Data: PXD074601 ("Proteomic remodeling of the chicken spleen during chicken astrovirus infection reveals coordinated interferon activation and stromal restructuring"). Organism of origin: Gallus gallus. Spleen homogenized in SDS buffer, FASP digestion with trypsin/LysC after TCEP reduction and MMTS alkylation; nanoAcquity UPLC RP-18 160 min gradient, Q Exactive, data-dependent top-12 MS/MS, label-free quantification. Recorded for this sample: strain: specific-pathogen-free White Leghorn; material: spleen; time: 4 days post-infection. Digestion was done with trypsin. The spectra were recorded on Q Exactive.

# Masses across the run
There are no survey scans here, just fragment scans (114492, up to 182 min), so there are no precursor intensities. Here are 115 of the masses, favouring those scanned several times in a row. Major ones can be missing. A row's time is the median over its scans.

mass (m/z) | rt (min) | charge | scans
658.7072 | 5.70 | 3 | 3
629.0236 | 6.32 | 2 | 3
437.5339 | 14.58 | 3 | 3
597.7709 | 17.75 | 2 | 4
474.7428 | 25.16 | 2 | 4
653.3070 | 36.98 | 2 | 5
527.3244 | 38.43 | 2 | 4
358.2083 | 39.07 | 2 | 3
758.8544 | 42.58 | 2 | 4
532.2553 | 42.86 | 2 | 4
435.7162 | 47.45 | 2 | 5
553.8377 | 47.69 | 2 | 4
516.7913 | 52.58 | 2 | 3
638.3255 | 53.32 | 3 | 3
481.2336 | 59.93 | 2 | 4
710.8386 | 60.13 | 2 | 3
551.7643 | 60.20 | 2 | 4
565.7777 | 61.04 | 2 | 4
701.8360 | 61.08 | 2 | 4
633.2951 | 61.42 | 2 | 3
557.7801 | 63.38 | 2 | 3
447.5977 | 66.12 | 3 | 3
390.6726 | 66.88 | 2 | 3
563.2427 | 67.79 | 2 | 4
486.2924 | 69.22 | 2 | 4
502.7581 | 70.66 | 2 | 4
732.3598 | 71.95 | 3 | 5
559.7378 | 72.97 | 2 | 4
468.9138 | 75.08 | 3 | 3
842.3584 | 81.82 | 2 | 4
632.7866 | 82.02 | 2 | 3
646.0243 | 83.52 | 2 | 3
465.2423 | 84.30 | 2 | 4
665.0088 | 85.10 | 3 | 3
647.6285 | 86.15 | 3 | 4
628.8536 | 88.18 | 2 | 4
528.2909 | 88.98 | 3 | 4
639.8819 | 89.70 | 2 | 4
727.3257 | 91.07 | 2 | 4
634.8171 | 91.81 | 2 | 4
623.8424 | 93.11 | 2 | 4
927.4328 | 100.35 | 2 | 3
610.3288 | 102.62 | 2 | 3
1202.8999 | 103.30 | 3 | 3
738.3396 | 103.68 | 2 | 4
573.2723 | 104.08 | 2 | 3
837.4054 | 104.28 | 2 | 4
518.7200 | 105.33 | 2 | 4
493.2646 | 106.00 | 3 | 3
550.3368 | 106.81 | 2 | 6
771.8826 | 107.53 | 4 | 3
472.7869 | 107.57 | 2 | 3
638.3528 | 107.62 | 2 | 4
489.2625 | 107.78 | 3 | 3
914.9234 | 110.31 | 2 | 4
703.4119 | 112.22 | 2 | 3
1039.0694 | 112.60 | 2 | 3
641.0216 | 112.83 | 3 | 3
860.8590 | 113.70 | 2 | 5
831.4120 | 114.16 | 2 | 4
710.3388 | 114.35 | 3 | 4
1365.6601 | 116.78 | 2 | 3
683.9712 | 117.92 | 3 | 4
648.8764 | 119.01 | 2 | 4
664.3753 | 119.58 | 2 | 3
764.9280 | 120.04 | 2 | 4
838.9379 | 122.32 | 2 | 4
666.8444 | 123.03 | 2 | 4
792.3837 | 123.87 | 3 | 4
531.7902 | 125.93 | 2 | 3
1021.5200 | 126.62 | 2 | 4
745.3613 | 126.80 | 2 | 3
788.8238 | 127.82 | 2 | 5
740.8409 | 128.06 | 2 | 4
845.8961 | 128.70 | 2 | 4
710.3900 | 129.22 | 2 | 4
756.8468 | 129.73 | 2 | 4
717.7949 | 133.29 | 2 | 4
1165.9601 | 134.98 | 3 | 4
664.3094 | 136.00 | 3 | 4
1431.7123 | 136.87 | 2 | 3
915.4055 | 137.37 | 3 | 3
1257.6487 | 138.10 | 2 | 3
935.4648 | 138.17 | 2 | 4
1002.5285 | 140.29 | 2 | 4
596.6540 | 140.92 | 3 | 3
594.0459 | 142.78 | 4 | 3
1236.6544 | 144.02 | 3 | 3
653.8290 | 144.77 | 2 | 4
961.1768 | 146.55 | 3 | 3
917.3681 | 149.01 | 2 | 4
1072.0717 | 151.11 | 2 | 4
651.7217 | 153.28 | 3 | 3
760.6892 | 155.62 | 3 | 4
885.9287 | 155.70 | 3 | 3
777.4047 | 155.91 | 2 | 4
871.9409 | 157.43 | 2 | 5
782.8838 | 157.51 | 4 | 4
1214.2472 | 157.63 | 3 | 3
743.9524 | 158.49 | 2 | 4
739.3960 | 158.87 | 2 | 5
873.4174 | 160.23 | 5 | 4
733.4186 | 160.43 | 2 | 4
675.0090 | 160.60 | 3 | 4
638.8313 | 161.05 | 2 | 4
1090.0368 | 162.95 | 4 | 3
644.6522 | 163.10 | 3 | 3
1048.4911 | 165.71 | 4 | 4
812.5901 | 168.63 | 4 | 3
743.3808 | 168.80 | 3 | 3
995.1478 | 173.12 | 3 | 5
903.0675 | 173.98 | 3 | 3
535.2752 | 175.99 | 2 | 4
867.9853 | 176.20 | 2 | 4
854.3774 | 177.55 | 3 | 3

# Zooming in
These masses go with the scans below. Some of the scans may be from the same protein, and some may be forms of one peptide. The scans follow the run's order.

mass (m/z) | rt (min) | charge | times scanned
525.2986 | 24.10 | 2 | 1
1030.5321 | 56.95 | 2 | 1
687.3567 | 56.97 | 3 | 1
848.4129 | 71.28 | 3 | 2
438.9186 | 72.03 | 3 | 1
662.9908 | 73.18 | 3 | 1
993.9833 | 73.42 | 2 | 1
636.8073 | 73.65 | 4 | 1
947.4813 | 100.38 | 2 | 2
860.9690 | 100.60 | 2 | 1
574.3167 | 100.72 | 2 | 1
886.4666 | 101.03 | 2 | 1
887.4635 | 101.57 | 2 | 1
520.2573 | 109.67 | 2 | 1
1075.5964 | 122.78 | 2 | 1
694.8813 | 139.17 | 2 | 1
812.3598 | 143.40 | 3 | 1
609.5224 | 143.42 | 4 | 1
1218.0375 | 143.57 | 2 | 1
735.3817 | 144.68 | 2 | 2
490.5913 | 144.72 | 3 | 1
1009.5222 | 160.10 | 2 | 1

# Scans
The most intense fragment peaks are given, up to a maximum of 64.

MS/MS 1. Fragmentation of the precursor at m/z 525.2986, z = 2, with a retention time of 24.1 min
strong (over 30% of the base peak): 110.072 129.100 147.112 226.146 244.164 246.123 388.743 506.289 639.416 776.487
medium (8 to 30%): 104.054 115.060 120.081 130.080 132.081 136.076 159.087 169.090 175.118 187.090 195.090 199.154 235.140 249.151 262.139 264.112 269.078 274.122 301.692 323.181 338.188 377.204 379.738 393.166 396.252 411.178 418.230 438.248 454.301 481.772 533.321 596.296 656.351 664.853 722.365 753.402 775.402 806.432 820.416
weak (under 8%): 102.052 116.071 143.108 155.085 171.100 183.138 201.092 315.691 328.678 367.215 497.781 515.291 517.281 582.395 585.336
Annotation:
| m/z | ion |
|---|---|
| 110.072 | immonium H |
| 147.112 | y1 |
| 195.090 | internal HG |
| 244.164 | y2 |
| 246.123 | a2 |
| 274.122 | b2 |
| 323.181 | internal HGK |
| 388.743 | y7^2+ |
| 393.166 | b3-H2O |
| 411.178 | b3 |
| 454.301 | y4 |
| 582.395 | y5 |
| 596.296 | b5 |
| 639.416 | y6 |
| 776.487 | y7 |
| 806.432 | b7 |
Candidates, best first:
#1 SWHGKPLPK, near certain

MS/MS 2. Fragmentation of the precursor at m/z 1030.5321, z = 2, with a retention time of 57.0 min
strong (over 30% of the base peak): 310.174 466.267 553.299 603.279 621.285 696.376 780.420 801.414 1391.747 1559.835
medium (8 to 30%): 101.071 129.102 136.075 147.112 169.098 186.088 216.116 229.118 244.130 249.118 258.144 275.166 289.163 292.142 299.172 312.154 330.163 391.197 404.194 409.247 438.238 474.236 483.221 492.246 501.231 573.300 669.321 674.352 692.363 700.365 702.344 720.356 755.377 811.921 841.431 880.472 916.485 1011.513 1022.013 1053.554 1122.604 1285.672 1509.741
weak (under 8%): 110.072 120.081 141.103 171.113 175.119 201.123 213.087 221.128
Annotation:
| m/z | ion |
|---|---|
| 101.071 | immonium Q |
| 110.072 | immonium H |
| 129.102 | y1-H2O |
| 136.075 | immonium Y |
| 141.103 | internal PA-CO |
| 147.112 | y1 |
| 169.098 | internal PA |
| 171.113 | b2 |
| 186.088 | internal GQ |
| 201.123 | internal VE-CO |
| 213.087 | internal DP |
| 229.118 | internal VE |
| 258.144 | y2-NH3 |
| 299.172 | b3 |
| 438.238 | y3 |
| 483.221 | b5-H2O |
| 501.231 | b5 |
| 669.321 | b7 |
| 696.376 | y11^2+ |
| 755.377 | b14^2+ |
| 780.420 | y13^2+ |
| 811.921 | b15^2+ |
| 916.485 | y7 |
| 1022.013 | parent-NH3^2+ |
| 1053.554 | y8 |
| 1391.747 | y11 |
| 1509.741 | b14 |
| 1559.835 | y13 |
Candidates, best first:
#1 LGQSDPAPLQHHVEIYQK, near certain

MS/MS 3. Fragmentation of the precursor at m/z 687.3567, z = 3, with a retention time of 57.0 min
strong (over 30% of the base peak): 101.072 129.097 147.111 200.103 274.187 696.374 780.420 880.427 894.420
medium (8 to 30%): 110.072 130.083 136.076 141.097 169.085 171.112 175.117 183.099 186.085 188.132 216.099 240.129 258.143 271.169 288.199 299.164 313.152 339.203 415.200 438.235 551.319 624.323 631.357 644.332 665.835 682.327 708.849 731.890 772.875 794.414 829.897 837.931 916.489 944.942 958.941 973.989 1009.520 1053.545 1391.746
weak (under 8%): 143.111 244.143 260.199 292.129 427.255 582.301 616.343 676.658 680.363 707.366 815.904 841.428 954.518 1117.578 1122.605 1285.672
The same neutral mass as scan 2, in a different charge state and at about the same time. Recurring here: that scan's b2, y1, y3, y7, y8, y11, y11^2+ and y13^2+.
Annotation:
| m/z | ion |
|---|---|
| 101.072 | immonium Q |
| 110.072 | immonium H |
| 136.076 | immonium Y |
| 147.111 | y1 |
| 171.112 | b2 |
| 258.143 | y2-NH3 |
| 339.203 | internal PLQ |
| 438.235 | y3 |
| 551.319 | y4 |
| 582.301 | y9-H2O^2+ |
| 680.363 | y5 |
| 696.374 | y11^2+ |
| 731.890 | y12^2+ |
| 780.420 | y13^2+ |
| 837.931 | y14^2+ |
| 916.489 | y7 |
| 973.989 | y17^2+ |
| 1053.545 | y8 |
| 1391.746 | y11 |
Candidates, best first:
#1 LGQSDPAPLQHHVEIYQK, near certain

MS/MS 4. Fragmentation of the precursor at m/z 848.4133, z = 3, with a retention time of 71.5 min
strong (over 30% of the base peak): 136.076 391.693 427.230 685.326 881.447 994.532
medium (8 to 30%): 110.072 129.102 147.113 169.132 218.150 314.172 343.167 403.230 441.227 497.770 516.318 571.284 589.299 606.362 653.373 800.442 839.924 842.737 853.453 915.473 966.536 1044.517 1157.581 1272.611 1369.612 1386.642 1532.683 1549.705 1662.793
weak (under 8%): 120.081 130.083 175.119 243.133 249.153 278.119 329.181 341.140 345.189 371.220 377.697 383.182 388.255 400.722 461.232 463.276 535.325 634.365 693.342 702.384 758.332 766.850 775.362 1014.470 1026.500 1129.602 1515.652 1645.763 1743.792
Annotation:
| m/z | ion |
|---|---|
| 110.072 | immonium H |
| 120.081 | immonium F |
| 129.102 | y1-H2O |
| 136.076 | immonium Y |
| 147.113 | y1 |
| 218.150 | y2 |
| 329.181 | y3-NH3 |
| 343.167 | b6^2+ |
| 345.189 | b3 |
| 383.182 | b7-NH3^2+ |
| 391.693 | b7^2+ |
| 400.722 | y7^2+ |
| 403.230 | y4 |
| 441.227 | b8^2+ |
| 497.770 | b9^2+ |
| 516.318 | y5 |
| 571.284 | b5 |
| 653.373 | y6 |
| 685.326 | b6 |
| 693.342 | b12^2+ |
| 766.850 | y13-NH3^2+ |
| 775.362 | y13^2+ |
| 800.442 | y7 |
| 842.737 | parent-NH3^3+ |
| 853.453 | a8 |
| 881.447 | b8 |
| 915.473 | y8 |
| 966.536 | a9 |
| 994.532 | b9 |
| 1014.470 | b17^2+ |
| 1026.500 | y9-H2O |
| 1044.517 | y9 |
| 1369.612 | y12-NH3 |
| 1386.642 | y12 |
| 1532.683 | y13-NH3 |
| 1549.705 | y13 |
| 1645.763 | y14-NH3 |
| 1662.793 | y14 |
| 1743.792 | b15 |
Candidates, best first:
#1 TSRPENPVIYNNNEDFHIGQAK, near certain

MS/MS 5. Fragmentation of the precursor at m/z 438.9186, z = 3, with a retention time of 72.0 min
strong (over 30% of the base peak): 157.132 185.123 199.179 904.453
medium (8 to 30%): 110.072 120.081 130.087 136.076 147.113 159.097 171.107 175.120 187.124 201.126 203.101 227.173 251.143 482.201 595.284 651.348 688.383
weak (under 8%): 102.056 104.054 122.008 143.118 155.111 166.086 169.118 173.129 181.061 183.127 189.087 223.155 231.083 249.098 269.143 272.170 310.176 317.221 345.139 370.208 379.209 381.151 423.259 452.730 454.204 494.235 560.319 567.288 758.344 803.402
Annotation:
| m/z | ion |
|---|---|
| 110.072 | immonium H |
| 130.087 | y1-NH3 |
| 136.076 | immonium Y |
| 147.113 | y1 |
| 157.132 | a2 |
| 310.176 | y2 |
| 345.139 | internal TDQ |
| 379.209 | internal QHL |
| 381.151 | internal DQH |
| 423.259 | y3 |
| 452.730 | y7^2+ |
| 482.201 | internal TDQH |
| 494.235 | internal DQHL |
| 560.319 | y4 |
| 688.383 | y5 |
| 803.402 | y6 |
| 904.453 | y7 |
Candidates, best first:
#1 AILITDQHLYK, near certain

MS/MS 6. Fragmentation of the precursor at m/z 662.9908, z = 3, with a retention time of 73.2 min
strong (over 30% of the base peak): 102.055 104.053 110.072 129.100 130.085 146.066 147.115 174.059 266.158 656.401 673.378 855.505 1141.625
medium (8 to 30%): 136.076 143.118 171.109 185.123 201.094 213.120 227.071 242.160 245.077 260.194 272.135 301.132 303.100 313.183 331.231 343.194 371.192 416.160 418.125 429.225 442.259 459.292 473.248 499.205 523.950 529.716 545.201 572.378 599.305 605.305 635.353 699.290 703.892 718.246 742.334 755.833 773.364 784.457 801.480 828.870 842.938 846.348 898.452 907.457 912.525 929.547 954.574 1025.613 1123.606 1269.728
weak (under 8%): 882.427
Annotation:
| m/z | ion |
|---|---|
| 102.055 | immonium E |
| 104.053 | immonium M |
| 110.072 | immonium H |
| 130.085 | y1-NH3 |
| 136.076 | immonium Y |
| 146.066 | a1 |
| 147.115 | y1 |
| 174.059 | b1 |
| 245.077 | internal ED |
| 260.194 | y2 |
| 301.132 | internal YH |
| 303.100 | b2 |
| 331.231 | y3 |
| 418.125 | b3 |
| 429.225 | internal YHK |
| 442.259 | y4-NH3 |
| 459.292 | y4 |
| 523.950 | y13^3+ |
| 529.716 | b8^2+ |
| 545.201 | internal EDYH |
| 572.378 | y5 |
| 605.305 | y15^3+ |
| 635.353 | y11^2+ |
| 656.401 | y6-NH3 |
| 699.290 | b11-H2O^2+ |
| 703.892 | y12^2+ |
| 718.246 | b5 |
| 755.833 | b12-H2O^2+ |
| 784.457 | y7-NH3 |
| 801.480 | y7 |
| 828.870 | b13^2+ |
| 842.938 | y14^2+ |
| 846.348 | b6 |
| 898.452 | y15-H2O^2+ |
| 907.457 | y15^2+ |
| 912.525 | y8-NH3 |
| 929.547 | y8 |
| 1123.606 | y10-H2O |
| 1141.625 | y10 |
| 1269.728 | y11 |
Candidates, best first:
#1 [+42.0106]-MEDYHKPDQQTLQALK, near certain

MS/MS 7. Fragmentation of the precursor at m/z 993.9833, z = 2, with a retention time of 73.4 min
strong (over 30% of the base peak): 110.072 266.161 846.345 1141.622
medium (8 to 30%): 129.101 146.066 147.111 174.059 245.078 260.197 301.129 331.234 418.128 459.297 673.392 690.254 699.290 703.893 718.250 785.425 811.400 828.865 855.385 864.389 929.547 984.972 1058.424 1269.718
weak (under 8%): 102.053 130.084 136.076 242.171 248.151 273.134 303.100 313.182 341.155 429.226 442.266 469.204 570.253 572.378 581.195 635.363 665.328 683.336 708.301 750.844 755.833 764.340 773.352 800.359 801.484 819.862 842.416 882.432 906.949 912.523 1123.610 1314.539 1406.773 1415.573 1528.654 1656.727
Same neutral mass as scan 6, in a different charge state and at about the same time. Recurring here: scan 6's y4, y5, y7, y8, y10, y11, y11^2+ and y12^2+.
Annotation:
| m/z | ion |
|---|---|
| 110.072 | immonium H |
| 129.101 | y1-H2O |
| 130.084 | y1-NH3 |
| 136.076 | immonium Y |
| 147.111 | y1 |
| 174.059 | b1 |
| 245.078 | internal ED |
| 260.197 | y2 |
| 266.161 | internal HK |
| 273.134 | internal YH-CO |
| 301.129 | internal YH |
| 303.100 | b2 |
| 331.234 | y3 |
| 418.128 | b3 |
| 429.226 | internal YHK |
| 442.266 | y4-NH3 |
| 459.297 | y4 |
| 469.204 | internal PDQQ |
| 570.253 | internal PDQQT |
| 572.378 | y5 |
| 581.195 | b4 |
| 635.363 | y11^2+ |
| 683.336 | internal PDQQTL |
| 690.254 | a5 |
| 699.290 | b11-H2O^2+ |
| 703.893 | y12^2+ |
| 708.301 | b11^2+ |
| 718.250 | b5 |
| 755.833 | b12-H2O^2+ |
| 785.425 | y13^2+ |
| 801.484 | y7 |
| 819.862 | b13-H2O^2+ |
| 828.865 | b13^2+ |
| 846.345 | b6 |
| 855.385 | b14-H2O^2+ |
| 864.389 | b14^2+ |
| 912.523 | y8-NH3 |
| 929.547 | y8 |
| 984.972 | parent-H2O^2+ |
| 1058.424 | b8 |
| 1123.610 | y10-H2O |
| 1141.622 | y10 |
| 1269.718 | y11 |
| 1314.539 | b10 |
| 1406.773 | y12 |
| 1415.573 | b11 |
| 1528.654 | b12 |
| 1656.727 | b13 |
Candidates, best first:
#1 [+42.0106]-MEDYHKPDQQTLQALK, near certain

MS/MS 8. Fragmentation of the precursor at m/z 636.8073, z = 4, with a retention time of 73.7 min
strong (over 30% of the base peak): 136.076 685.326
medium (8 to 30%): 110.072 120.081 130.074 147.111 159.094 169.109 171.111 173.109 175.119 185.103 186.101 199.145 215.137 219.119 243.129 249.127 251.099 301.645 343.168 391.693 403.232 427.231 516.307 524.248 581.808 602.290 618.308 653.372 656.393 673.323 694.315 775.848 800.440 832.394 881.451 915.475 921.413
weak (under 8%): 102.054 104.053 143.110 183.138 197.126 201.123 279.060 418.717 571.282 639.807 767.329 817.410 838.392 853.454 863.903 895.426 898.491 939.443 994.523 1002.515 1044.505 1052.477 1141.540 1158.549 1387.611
Annotation:
| m/z | ion |
|---|---|
| 102.054 | immonium E |
| 110.072 | immonium H |
| 120.081 | immonium F |
| 136.076 | immonium Y |
| 147.111 | y1 |
| 171.111 | internal IG |
| 201.123 | y2-NH3 |
| 343.168 | b6^2+ |
| 391.693 | b7^2+ |
| 403.232 | y4 |
| 516.307 | y5 |
| 571.282 | b5 |
| 653.372 | y6 |
| 685.326 | b6 |
| 694.315 | y12^2+ |
| 767.329 | y13-NH3^2+ |
| 775.848 | y13^2+ |
| 800.440 | y7 |
| 832.394 | y14^2+ |
| 853.454 | a8 |
| 863.903 | b15-H2O^2+ |
| 881.451 | b8 |
| 915.475 | y8 |
| 994.523 | b9 |
| 1044.505 | y9 |
| 1141.540 | y10-NH3 |
| 1158.549 | y10 |
| 1387.611 | y12 |
Candidates, best first:
#1 TSRPENPVIYN[+0.9840]NNEDFHIGQAK, toss-up
#2 TSRPENPVIYNN[+0.9840]NEDFHIGQAK, toss-up
#3 TSRPENPVIYNNN[+0.9840]EDFHIGQAK, long shot

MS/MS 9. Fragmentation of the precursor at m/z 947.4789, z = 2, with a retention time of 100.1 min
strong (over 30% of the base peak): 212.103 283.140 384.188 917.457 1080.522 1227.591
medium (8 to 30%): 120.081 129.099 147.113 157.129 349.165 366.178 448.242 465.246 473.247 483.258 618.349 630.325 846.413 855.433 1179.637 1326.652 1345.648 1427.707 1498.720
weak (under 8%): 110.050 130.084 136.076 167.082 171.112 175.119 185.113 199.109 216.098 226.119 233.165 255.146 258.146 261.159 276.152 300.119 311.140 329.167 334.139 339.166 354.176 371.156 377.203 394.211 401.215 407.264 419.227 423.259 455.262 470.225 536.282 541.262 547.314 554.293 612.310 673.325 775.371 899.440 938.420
Annotation:
| m/z | ion |
|---|---|
| 120.081 | immonium F |
| 130.084 | y1-NH3 |
| 136.076 | immonium Y |
| 147.113 | y1 |
| 171.112 | internal AV |
| 212.103 | internal PN |
| 258.146 | y2-H2O |
| 276.152 | y2 |
| 283.140 | internal PNA |
| 300.119 | internal PSD |
| 311.140 | internal FY |
| 371.156 | internal PSDA |
| 377.203 | y3 |
| 384.188 | internal PNAT |
| 419.227 | internal ATVF |
| 448.242 | y4 |
| 470.225 | internal PSDAV |
| 483.258 | internal PNATV |
| 541.262 | internal PSDAVA |
| 547.314 | y5 |
| 618.349 | y6 |
| 630.325 | internal PNATVF |
| 846.413 | y16-H2O^2+ |
| 855.433 | y16^2+ |
| 899.440 | y9-H2O |
| 917.457 | y9 |
| 1080.522 | y10 |
| 1227.591 | y11 |
| 1326.652 | y12 |
| 1427.707 | y13 |
Candidates, best first:
#1 AIPNATVFYPSDAVATEK, near certain

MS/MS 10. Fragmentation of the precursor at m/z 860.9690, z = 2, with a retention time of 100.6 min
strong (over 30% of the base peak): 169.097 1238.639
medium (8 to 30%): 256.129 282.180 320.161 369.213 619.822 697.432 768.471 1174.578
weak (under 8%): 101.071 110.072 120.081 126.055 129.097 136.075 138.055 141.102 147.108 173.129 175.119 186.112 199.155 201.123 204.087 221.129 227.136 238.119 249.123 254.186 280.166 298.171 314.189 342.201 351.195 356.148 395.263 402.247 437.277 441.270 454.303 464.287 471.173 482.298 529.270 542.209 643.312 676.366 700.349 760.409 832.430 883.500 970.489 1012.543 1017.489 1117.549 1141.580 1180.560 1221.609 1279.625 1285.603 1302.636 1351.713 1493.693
Annotation:
| m/z | ion |
|---|---|
| 141.102 | internal PA-CO |
| 169.097 | internal PA |
| 173.129 | a2 |
| 175.119 | y1 |
| 201.123 | b2 |
| 238.119 | internal SPA-H2O |
| 256.129 | internal SPA |
| 280.166 | b3-H2O |
| 282.180 | internal PAL |
| 356.148 | internal PEE |
| 369.213 | b4 |
| 402.247 | y3 |
| 454.303 | a5 |
| 464.287 | b5-H2O |
| 471.173 | internal PEED |
| 482.298 | b5 |
| 542.209 | internal PEEDA |
| 619.822 | y11^2+ |
| 676.366 | y12^2+ |
| 697.432 | y6 |
| 760.409 | y14^2+ |
| 768.471 | y7 |
| 883.500 | y8 |
| 1012.543 | y9 |
| 1141.580 | y10 |
| 1221.609 | y11-NH3 |
| 1238.639 | y11 |
| 1351.713 | y12 |
Candidates, best first:
#1 LSPALPEEDAPVVNIR selected as M+1, near certain

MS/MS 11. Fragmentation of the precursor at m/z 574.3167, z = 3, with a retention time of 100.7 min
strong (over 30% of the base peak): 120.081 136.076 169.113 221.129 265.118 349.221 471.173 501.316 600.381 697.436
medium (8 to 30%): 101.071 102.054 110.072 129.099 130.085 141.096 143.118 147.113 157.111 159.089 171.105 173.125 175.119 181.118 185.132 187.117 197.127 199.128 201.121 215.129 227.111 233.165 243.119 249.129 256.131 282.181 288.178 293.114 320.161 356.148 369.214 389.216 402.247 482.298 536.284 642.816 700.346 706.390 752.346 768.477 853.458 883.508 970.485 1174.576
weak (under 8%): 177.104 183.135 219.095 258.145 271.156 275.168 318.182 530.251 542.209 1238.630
Annotation:
| m/z | ion |
|---|---|
| 102.054 | immonium E |
| 175.119 | y1 |
| 201.121 | b2 |
| 256.131 | internal SPA |
| 282.181 | internal PAL |
| 349.221 | y6^2+ |
| 356.148 | internal PEE |
| 369.214 | b4 |
| 402.247 | y3 |
| 471.173 | internal PEED |
| 482.298 | b5 |
| 501.316 | y4 |
| 536.284 | y15^3+ |
| 542.209 | internal PEEDA |
| 600.381 | y5 |
| 697.436 | y6 |
| 768.477 | y7 |
| 883.508 | y8 |
| 1238.630 | y11 |
Candidates, best first:
#1 LSPALPEEDAPVVNIR selected as M+1, near certain

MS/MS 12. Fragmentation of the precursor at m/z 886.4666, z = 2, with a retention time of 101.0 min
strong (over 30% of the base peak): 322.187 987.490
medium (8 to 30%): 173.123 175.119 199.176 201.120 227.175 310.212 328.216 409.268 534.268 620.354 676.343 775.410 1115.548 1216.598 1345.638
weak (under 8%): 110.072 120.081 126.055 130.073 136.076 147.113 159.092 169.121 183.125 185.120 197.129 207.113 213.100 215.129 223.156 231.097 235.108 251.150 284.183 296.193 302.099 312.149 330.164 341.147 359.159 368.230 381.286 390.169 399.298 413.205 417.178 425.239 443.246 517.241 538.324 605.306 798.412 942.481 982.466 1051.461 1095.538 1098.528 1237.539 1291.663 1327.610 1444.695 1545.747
Annotation:
| m/z | ion |
|---|---|
| 120.081 | immonium F |
| 175.119 | y1 |
| 227.175 | b2 |
| 231.097 | internal ET |
| 310.212 | b3-H2O |
| 322.187 | y2 |
| 330.164 | internal TVE |
| 341.147 | internal QPD |
| 359.159 | internal ETQ |
| 517.241 | y4-NH3 |
| 534.268 | y4 |
| 538.324 | b5-H2O |
| 605.306 | y5 |
| 676.343 | y6 |
| 775.410 | y7 |
| 987.490 | y9 |
| 1098.528 | y10-NH3 |
| 1115.548 | y10 |
| 1216.598 | y11 |
| 1345.638 | y12 |
| 1444.695 | y13 |
| 1545.747 | y14 |
Candidates, best first:
#1 LLTVETQPDVAAPDFR, near certain

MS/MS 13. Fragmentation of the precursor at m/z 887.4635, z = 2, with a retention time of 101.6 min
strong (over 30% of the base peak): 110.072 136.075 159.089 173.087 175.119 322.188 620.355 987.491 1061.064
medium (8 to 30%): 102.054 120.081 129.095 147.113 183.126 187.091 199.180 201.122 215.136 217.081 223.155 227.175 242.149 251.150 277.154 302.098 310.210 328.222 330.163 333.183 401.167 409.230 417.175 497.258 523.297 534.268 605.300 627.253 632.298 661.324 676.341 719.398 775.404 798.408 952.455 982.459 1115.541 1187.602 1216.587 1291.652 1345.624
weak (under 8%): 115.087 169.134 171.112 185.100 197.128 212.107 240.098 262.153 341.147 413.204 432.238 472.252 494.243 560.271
Annotation:
| m/z | ion |
|---|---|
| 102.054 | immonium E |
| 120.081 | immonium F |
| 175.119 | y1 |
| 199.180 | a2 |
| 227.175 | b2 |
| 242.149 | internal VAA |
| 310.210 | b3-H2O |
| 322.188 | y2 |
| 328.222 | b3 |
| 330.163 | internal TVE |
| 494.243 | y9^2+ |
| 534.268 | y4 |
| 605.300 | y5 |
| 676.341 | y6 |
| 775.404 | y7 |
| 987.491 | y9 |
| 1115.541 | y10 |
| 1216.587 | y11 |
| 1345.624 | y12 |
Candidates, best first:
#1 LLTVETQPDVAAPDFR selected as M+2, near certain

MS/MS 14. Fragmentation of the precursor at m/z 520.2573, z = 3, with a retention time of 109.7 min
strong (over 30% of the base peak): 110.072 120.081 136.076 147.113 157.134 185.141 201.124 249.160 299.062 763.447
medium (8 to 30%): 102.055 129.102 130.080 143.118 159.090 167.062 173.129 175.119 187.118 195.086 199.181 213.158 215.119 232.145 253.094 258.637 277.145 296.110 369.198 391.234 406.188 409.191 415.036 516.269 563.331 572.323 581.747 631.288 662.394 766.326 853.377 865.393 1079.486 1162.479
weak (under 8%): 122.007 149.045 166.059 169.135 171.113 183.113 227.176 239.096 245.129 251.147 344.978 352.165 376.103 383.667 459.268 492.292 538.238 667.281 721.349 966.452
Annotation:
| m/z | ion |
|---|---|
| 102.055 | immonium E |
| 110.072 | immonium H |
| 129.102 | y1-H2O |
| 147.113 | y1 |
| 157.134 | a2 |
| 296.110 | y2 |
| 409.191 | y3 |
| 538.238 | y4 |
| 581.747 | y10^2+ |
| 631.288 | y11^2+ |
| 667.281 | y5 |
| 853.377 | y7 |
| 1162.479 | y10 |
Candidates, best first:
#1 AIIVDGHSVEELC[+45.9877]K, near certain

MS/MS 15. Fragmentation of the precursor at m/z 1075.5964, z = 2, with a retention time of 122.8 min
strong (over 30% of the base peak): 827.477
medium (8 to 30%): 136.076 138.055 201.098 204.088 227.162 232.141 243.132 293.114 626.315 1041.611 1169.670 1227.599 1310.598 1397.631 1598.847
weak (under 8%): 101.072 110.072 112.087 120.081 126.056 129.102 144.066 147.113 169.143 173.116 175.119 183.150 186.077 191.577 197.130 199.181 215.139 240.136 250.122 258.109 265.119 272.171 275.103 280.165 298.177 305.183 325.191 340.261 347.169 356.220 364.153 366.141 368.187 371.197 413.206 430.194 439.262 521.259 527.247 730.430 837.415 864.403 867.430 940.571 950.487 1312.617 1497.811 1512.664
Annotation:
| m/z | ion |
|---|---|
| 101.072 | immonium Q |
| 112.087 | immonium R-NH3 |
| 136.076 | immonium Y |
| 175.119 | y1 |
| 197.130 | internal PV |
| 215.139 | a2 |
| 243.132 | b2 |
| 280.165 | internal PVT-H2O |
| 298.177 | internal PVT |
| 356.220 | b3 |
| 413.206 | internal PVTD |
| 430.194 | internal VTDN |
| 527.247 | internal PVTDN |
| 626.315 | internal PVTDNV |
| 730.430 | y6 |
| 827.477 | y7 |
| 940.571 | y8 |
| 1041.611 | y9 |
| 1169.670 | y10 |
| 1497.811 | y13 |
| 1598.847 | y14 |
Candidates, best first:
#1 IELPVTDNVQTIPPPYVVR, near certain

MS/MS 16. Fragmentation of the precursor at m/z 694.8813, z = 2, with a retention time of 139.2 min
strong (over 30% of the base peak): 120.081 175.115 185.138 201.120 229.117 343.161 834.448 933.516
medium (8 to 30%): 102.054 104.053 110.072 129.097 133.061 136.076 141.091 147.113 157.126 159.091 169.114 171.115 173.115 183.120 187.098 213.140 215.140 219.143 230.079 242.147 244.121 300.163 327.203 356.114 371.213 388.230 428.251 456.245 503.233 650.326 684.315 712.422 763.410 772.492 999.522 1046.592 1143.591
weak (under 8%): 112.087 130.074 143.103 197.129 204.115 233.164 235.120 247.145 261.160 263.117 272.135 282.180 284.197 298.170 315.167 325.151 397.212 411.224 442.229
Annotation:
| m/z | ion |
|---|---|
| 112.087 | immonium R-NH3 |
| 120.081 | immonium F |
| 171.115 | internal VA |
| 229.117 | b2 |
| 230.079 | internal DN |
| 233.164 | internal IF-CO |
| 261.160 | internal IF |
| 272.135 | y2-NH3 |
| 284.197 | internal LVA |
| 315.167 | a3 |
| 325.151 | b3-H2O |
| 327.203 | internal NLV |
| 343.161 | b3 |
| 388.230 | y3 |
| 428.251 | a4 |
| 442.229 | internal DNLV |
| 456.245 | b4 |
| 650.326 | y5 |
| 763.410 | y6 |
| 834.448 | y7 |
| 933.516 | y8 |
| 1046.592 | y9 |
Candidates, best first:
#1 LDNLVAIFDVNR, near certain

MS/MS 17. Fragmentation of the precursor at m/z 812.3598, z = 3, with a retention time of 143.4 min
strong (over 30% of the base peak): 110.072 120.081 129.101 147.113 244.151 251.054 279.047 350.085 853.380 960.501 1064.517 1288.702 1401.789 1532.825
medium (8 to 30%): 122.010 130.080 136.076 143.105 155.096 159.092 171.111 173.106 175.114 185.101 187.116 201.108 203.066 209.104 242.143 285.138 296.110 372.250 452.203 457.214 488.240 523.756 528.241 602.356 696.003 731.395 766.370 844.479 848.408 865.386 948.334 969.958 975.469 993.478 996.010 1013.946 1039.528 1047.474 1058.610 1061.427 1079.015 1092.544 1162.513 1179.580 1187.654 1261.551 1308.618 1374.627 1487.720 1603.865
Relative to scan 14, this peptide measures about 876.31 Da heavier. Shared peaks include that scan's y1, y2 and y7.
Annotation:
| m/z | ion |
|---|---|
| 110.072 | immonium H |
| 120.081 | immonium F |
| 122.010 | a1 |
| 129.101 | y1-H2O |
| 147.113 | y1 |
| 159.092 | immonium W |
| 251.054 | a2 |
| 279.047 | b2 |
| 296.110 | y2 |
| 350.085 | b3 |
| 452.203 | internal GWHA |
| 696.003 | y18^3+ |
| 848.408 | y15^2+ |
| 853.380 | y7 |
| 948.334 | b8 |
| 969.958 | y17^2+ |
| 1013.946 | b18^2+ |
| 1047.474 | y9 |
| 1061.427 | b9 |
| 1079.015 | y19^2+ |
| 1261.551 | y11 |
| 1374.627 | y12 |
| 1487.720 | y13 |
Candidates, best first:
#1 C[+45.9877]EAFGWHAIIVDGHSVEELC[+45.9877]K, near certain

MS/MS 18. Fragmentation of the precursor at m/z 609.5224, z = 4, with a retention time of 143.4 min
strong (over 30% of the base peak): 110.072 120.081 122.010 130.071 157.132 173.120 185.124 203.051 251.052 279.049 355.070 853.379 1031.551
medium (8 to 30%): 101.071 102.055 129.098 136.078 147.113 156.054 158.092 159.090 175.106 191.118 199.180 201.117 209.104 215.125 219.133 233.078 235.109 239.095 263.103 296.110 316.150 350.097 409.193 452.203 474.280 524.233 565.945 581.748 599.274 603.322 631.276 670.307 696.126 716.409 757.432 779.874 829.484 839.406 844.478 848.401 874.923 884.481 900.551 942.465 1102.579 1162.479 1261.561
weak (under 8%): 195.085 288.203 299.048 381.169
Same neutral mass as scan 17, at another charge and at about the same time. The peaks in common include scan 17's b2, y1, y2, y7, y11 and y15^2+.
Annotation:
| m/z | ion |
|---|---|
| 102.055 | immonium E |
| 110.072 | immonium H |
| 120.081 | immonium F |
| 122.010 | a1 |
| 147.113 | y1 |
| 159.090 | immonium W |
| 209.104 | internal HA |
| 251.052 | a2 |
| 279.049 | b2 |
| 296.110 | y2 |
| 316.150 | internal SVE |
| 381.169 | internal GWH |
| 409.193 | y3 |
| 452.203 | internal GWHA |
| 524.233 | y9^2+ |
| 565.945 | y15^3+ |
| 581.748 | y10^2+ |
| 631.276 | y11^2+ |
| 779.874 | y14^2+ |
| 839.406 | y15-H2O^2+ |
| 848.401 | y15^2+ |
| 853.379 | y7 |
| 1162.479 | y10 |
| 1261.561 | y11 |
Candidates, best first:
#1 C[+45.9877]EAFGWHAIIVDGHSVEELC[+45.9877]K, near certain
Likely co-fragmented peptide: LASDLLEWIR (2+, m/z 608.34): y2 288.203, y3 474.280, y4 603.322, y5 716.409, y8 1031.551

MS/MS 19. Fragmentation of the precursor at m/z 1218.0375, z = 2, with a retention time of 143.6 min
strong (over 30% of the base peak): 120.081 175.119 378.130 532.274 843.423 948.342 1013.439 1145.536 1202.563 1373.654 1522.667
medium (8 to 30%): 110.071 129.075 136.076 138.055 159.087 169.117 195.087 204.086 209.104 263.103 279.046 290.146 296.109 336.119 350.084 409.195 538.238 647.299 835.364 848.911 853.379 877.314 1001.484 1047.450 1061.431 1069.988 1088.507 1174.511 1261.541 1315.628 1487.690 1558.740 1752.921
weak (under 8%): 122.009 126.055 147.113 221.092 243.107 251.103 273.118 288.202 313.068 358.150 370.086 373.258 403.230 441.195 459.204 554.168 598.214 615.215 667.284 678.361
The same neutral mass as scan 18, at another charge and at about the same time. Shared peaks include that scan's b2, y1, y2, y3, y7 and y11.
Annotation:
| m/z | ion |
|---|---|
| 110.071 | immonium H |
| 120.081 | immonium F |
| 122.009 | a1 |
| 147.113 | y1 |
| 279.046 | b2 |
| 296.109 | y2 |
| 350.084 | b3 |
| 409.195 | y3 |
| 538.238 | y4 |
| 554.168 | b5 |
| 667.284 | y5 |
| 835.364 | b15^2+ |
| 853.379 | y7 |
| 877.314 | b7 |
| 948.342 | b8 |
| 1047.450 | y9 |
| 1061.431 | b9 |
| 1174.511 | b10 |
| 1261.541 | y11 |
| 1558.740 | y14 |
Candidates, best first:
#1 C[+45.9877]EAFGWHAIIVDGHSVEELC[+45.9877]K, near certain

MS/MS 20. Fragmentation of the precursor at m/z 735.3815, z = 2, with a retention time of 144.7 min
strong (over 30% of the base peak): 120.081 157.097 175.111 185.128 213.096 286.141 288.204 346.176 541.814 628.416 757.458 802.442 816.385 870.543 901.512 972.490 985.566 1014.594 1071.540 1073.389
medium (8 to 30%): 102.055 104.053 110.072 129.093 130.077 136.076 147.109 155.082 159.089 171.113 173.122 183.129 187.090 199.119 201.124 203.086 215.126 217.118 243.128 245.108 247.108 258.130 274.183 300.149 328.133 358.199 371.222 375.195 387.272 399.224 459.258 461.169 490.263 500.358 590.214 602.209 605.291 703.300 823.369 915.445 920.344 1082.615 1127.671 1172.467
Annotation:
| m/z | ion |
|---|---|
| 102.055 | immonium E |
| 110.072 | immonium H |
| 157.097 | b2 |
| 286.141 | b3 |
| 399.224 | b4 |
| 461.169 | y3 |
| 590.214 | y4 |
| 703.300 | y5 |
| 816.385 | y6 |
| 915.445 | y7 |
| 972.490 | y8 |
| 1071.540 | y9 |
Candidates, best first:
#1 VGELVGVLLEHC[+45.9877]R, near certain

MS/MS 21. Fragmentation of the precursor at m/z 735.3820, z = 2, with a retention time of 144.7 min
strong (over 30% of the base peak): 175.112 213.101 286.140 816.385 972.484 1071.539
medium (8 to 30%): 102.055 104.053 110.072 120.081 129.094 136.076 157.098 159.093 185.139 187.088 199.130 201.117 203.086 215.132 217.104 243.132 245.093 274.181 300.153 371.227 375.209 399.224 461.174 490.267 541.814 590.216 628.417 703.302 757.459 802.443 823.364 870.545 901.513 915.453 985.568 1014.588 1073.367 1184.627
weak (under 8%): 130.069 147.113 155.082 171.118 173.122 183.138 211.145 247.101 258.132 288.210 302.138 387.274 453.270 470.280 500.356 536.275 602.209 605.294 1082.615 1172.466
The same precursor as scan 20 and at about the same time. The peaks in common include that scan's b4, y3, y4, y5, y6, y7, y8 and y9.
Annotation:
| m/z | ion |
|---|---|
| 102.055 | immonium E |
| 110.072 | immonium H |
| 157.098 | b2 |
| 286.140 | b3 |
| 300.153 | internal GEL |
| 371.227 | a4 |
| 399.224 | b4 |
| 461.174 | y3 |
| 536.275 | y9^2+ |
| 590.216 | y4 |
| 703.302 | y5 |
| 816.385 | y6 |
| 915.453 | y7 |
| 972.484 | y8 |
| 1071.539 | y9 |
| 1184.627 | y10 |
Candidates, best first:
#1 VGELVGVLLEHC[+45.9877]R, near certain

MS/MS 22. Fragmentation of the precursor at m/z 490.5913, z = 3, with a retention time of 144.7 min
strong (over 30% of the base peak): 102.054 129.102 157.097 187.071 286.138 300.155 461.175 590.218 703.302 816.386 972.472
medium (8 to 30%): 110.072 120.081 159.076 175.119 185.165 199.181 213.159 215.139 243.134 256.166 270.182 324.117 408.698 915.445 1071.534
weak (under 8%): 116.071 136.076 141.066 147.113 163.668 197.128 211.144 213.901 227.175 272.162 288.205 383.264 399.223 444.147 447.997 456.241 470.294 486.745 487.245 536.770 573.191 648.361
Same neutral mass as scan 21, at another charge and at about the same time. Shared peaks include that scan's b4, y3, y4, y5, y6, y7, y8 and y9.
Annotation:
| m/z | ion |
|---|---|
| 102.054 | immonium E |
| 110.072 | immonium H |
| 129.102 | a2 |
| 157.097 | b2 |
| 159.076 | internal GE-CO |
| 175.119 | y1 |
| 185.165 | internal LV-CO |
| 187.071 | internal GE |
| 199.181 | internal LL-CO |
| 213.159 | internal LV |
| 215.139 | internal EL-CO |
| 227.175 | internal LL |
| 243.134 | internal EL |
| 256.166 | internal VGV |
| 270.182 | internal LVG |
| 286.138 | b3 |
| 300.155 | internal GEL |
| 324.117 | y2 |
| 383.264 | internal GVLL |
| 399.223 | b4 |
| 408.698 | y6^2+ |
| 444.147 | y3-NH3 |
| 461.175 | y3 |
| 486.745 | y8^2+ |
| 573.191 | y4-NH3 |
| 590.218 | y4 |
| 703.302 | y5 |
| 816.386 | y6 |
| 915.445 | y7 |
| 972.472 | y8 |
| 1071.534 | y9 |
Candidates, best first:
#1 VGELVGVLLEHC[+45.9877]R, near certain

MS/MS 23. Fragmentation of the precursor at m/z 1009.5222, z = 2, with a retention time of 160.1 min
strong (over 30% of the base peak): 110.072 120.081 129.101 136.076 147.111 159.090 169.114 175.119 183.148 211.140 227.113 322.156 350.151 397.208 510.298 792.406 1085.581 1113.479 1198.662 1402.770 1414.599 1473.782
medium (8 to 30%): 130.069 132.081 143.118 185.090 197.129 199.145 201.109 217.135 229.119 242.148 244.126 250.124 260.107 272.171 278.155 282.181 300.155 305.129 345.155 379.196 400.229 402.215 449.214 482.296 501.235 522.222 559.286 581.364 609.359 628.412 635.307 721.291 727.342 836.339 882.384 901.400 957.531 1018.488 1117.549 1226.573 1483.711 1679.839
Annotation:
| m/z | ion |
|---|---|
| 120.081 | immonium F |
| 159.090 | immonium W |
| 175.119 | y1 |
| 345.155 | b3 |
| 628.412 | y5 |
| 957.531 | y8 |
| 1085.581 | y9 |
| 1198.662 | y10 |
| 1402.770 | y12 |
| 1473.782 | y13 |
Candidates, best first:
#1 SAWAEAGFLQEAELLNLR, very likely

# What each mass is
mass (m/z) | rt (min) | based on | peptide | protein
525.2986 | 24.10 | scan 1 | SWHGKPLPK | TKT
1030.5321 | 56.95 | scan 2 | LGQSDPAPLQHHVEIYQK | TKT
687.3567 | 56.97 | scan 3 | LGQSDPAPLQHHVEIYQK | TKT
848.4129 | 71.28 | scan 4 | TSRPENPVIYNNNEDFHIGQAK | TKT
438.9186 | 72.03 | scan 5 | AILITDQHLYK | MYO1G
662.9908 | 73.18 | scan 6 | [+42.0106]-MEDYHKPDQQTLQALK | TKT
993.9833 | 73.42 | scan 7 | [+42.0106]-MEDYHKPDQQTLQALK | TKT
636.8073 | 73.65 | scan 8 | TSRPENPVIYN[+0.9840]NNEDFHIGQAK (site uncertain) | TKT
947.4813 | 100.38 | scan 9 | AIPNATVFYPSDAVATEK | TKT
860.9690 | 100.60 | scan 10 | LSPALPEEDAPVVNIR selected as M+1 | TKT
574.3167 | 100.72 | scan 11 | LSPALPEEDAPVVNIR selected as M+1 | TKT
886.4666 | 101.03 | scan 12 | LLTVETQPDVAAPDFR | MYO1G
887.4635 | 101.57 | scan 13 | LLTVETQPDVAAPDFR selected as M+2 | MYO1G
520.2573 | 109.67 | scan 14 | AIIVDGHSVEELC[+45.9877]K | TKT
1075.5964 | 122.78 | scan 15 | IELPVTDNVQTIPPPYVVR | BABAM1
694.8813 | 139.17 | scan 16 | LDNLVAIFDVNR | TKT
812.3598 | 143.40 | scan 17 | C[+45.9877]EAFGWHAIIVDGHSVEELC[+45.9877]K | TKT
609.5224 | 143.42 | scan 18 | C[+45.9877]EAFGWHAIIVDGHSVEELC[+45.9877]K | TKT
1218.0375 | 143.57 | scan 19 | C[+45.9877]EAFGWHAIIVDGHSVEELC[+45.9877]K | TKT
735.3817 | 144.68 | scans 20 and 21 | VGELVGVLLEHC[+45.9877]R | MYO1G
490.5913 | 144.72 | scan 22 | VGELVGVLLEHC[+45.9877]R | MYO1G
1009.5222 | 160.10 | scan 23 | SAWAEAGFLQEAELLNLR | TKT

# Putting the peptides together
- Scans 1, 2, 3, 4, 6, 7, 8, 9, 10, 11, 14, 16, 17, 18, 19 and 23: 10 peptides of Transketolase (TKT, F1P1A5). These scans cover residues 1-16, 84-101, 175-204, 206-226, 256-264, 284-299, 439-456 and 472-493 of its 627 residues.
- Scans 5, 12, 13, 20, 21 and 22: 3 peptides of Unconventional myosin-Ig (MYO1G, Q5ZMC2). These scans cover residues 877-887, 943-955 and 979-994 of its 1007 residues.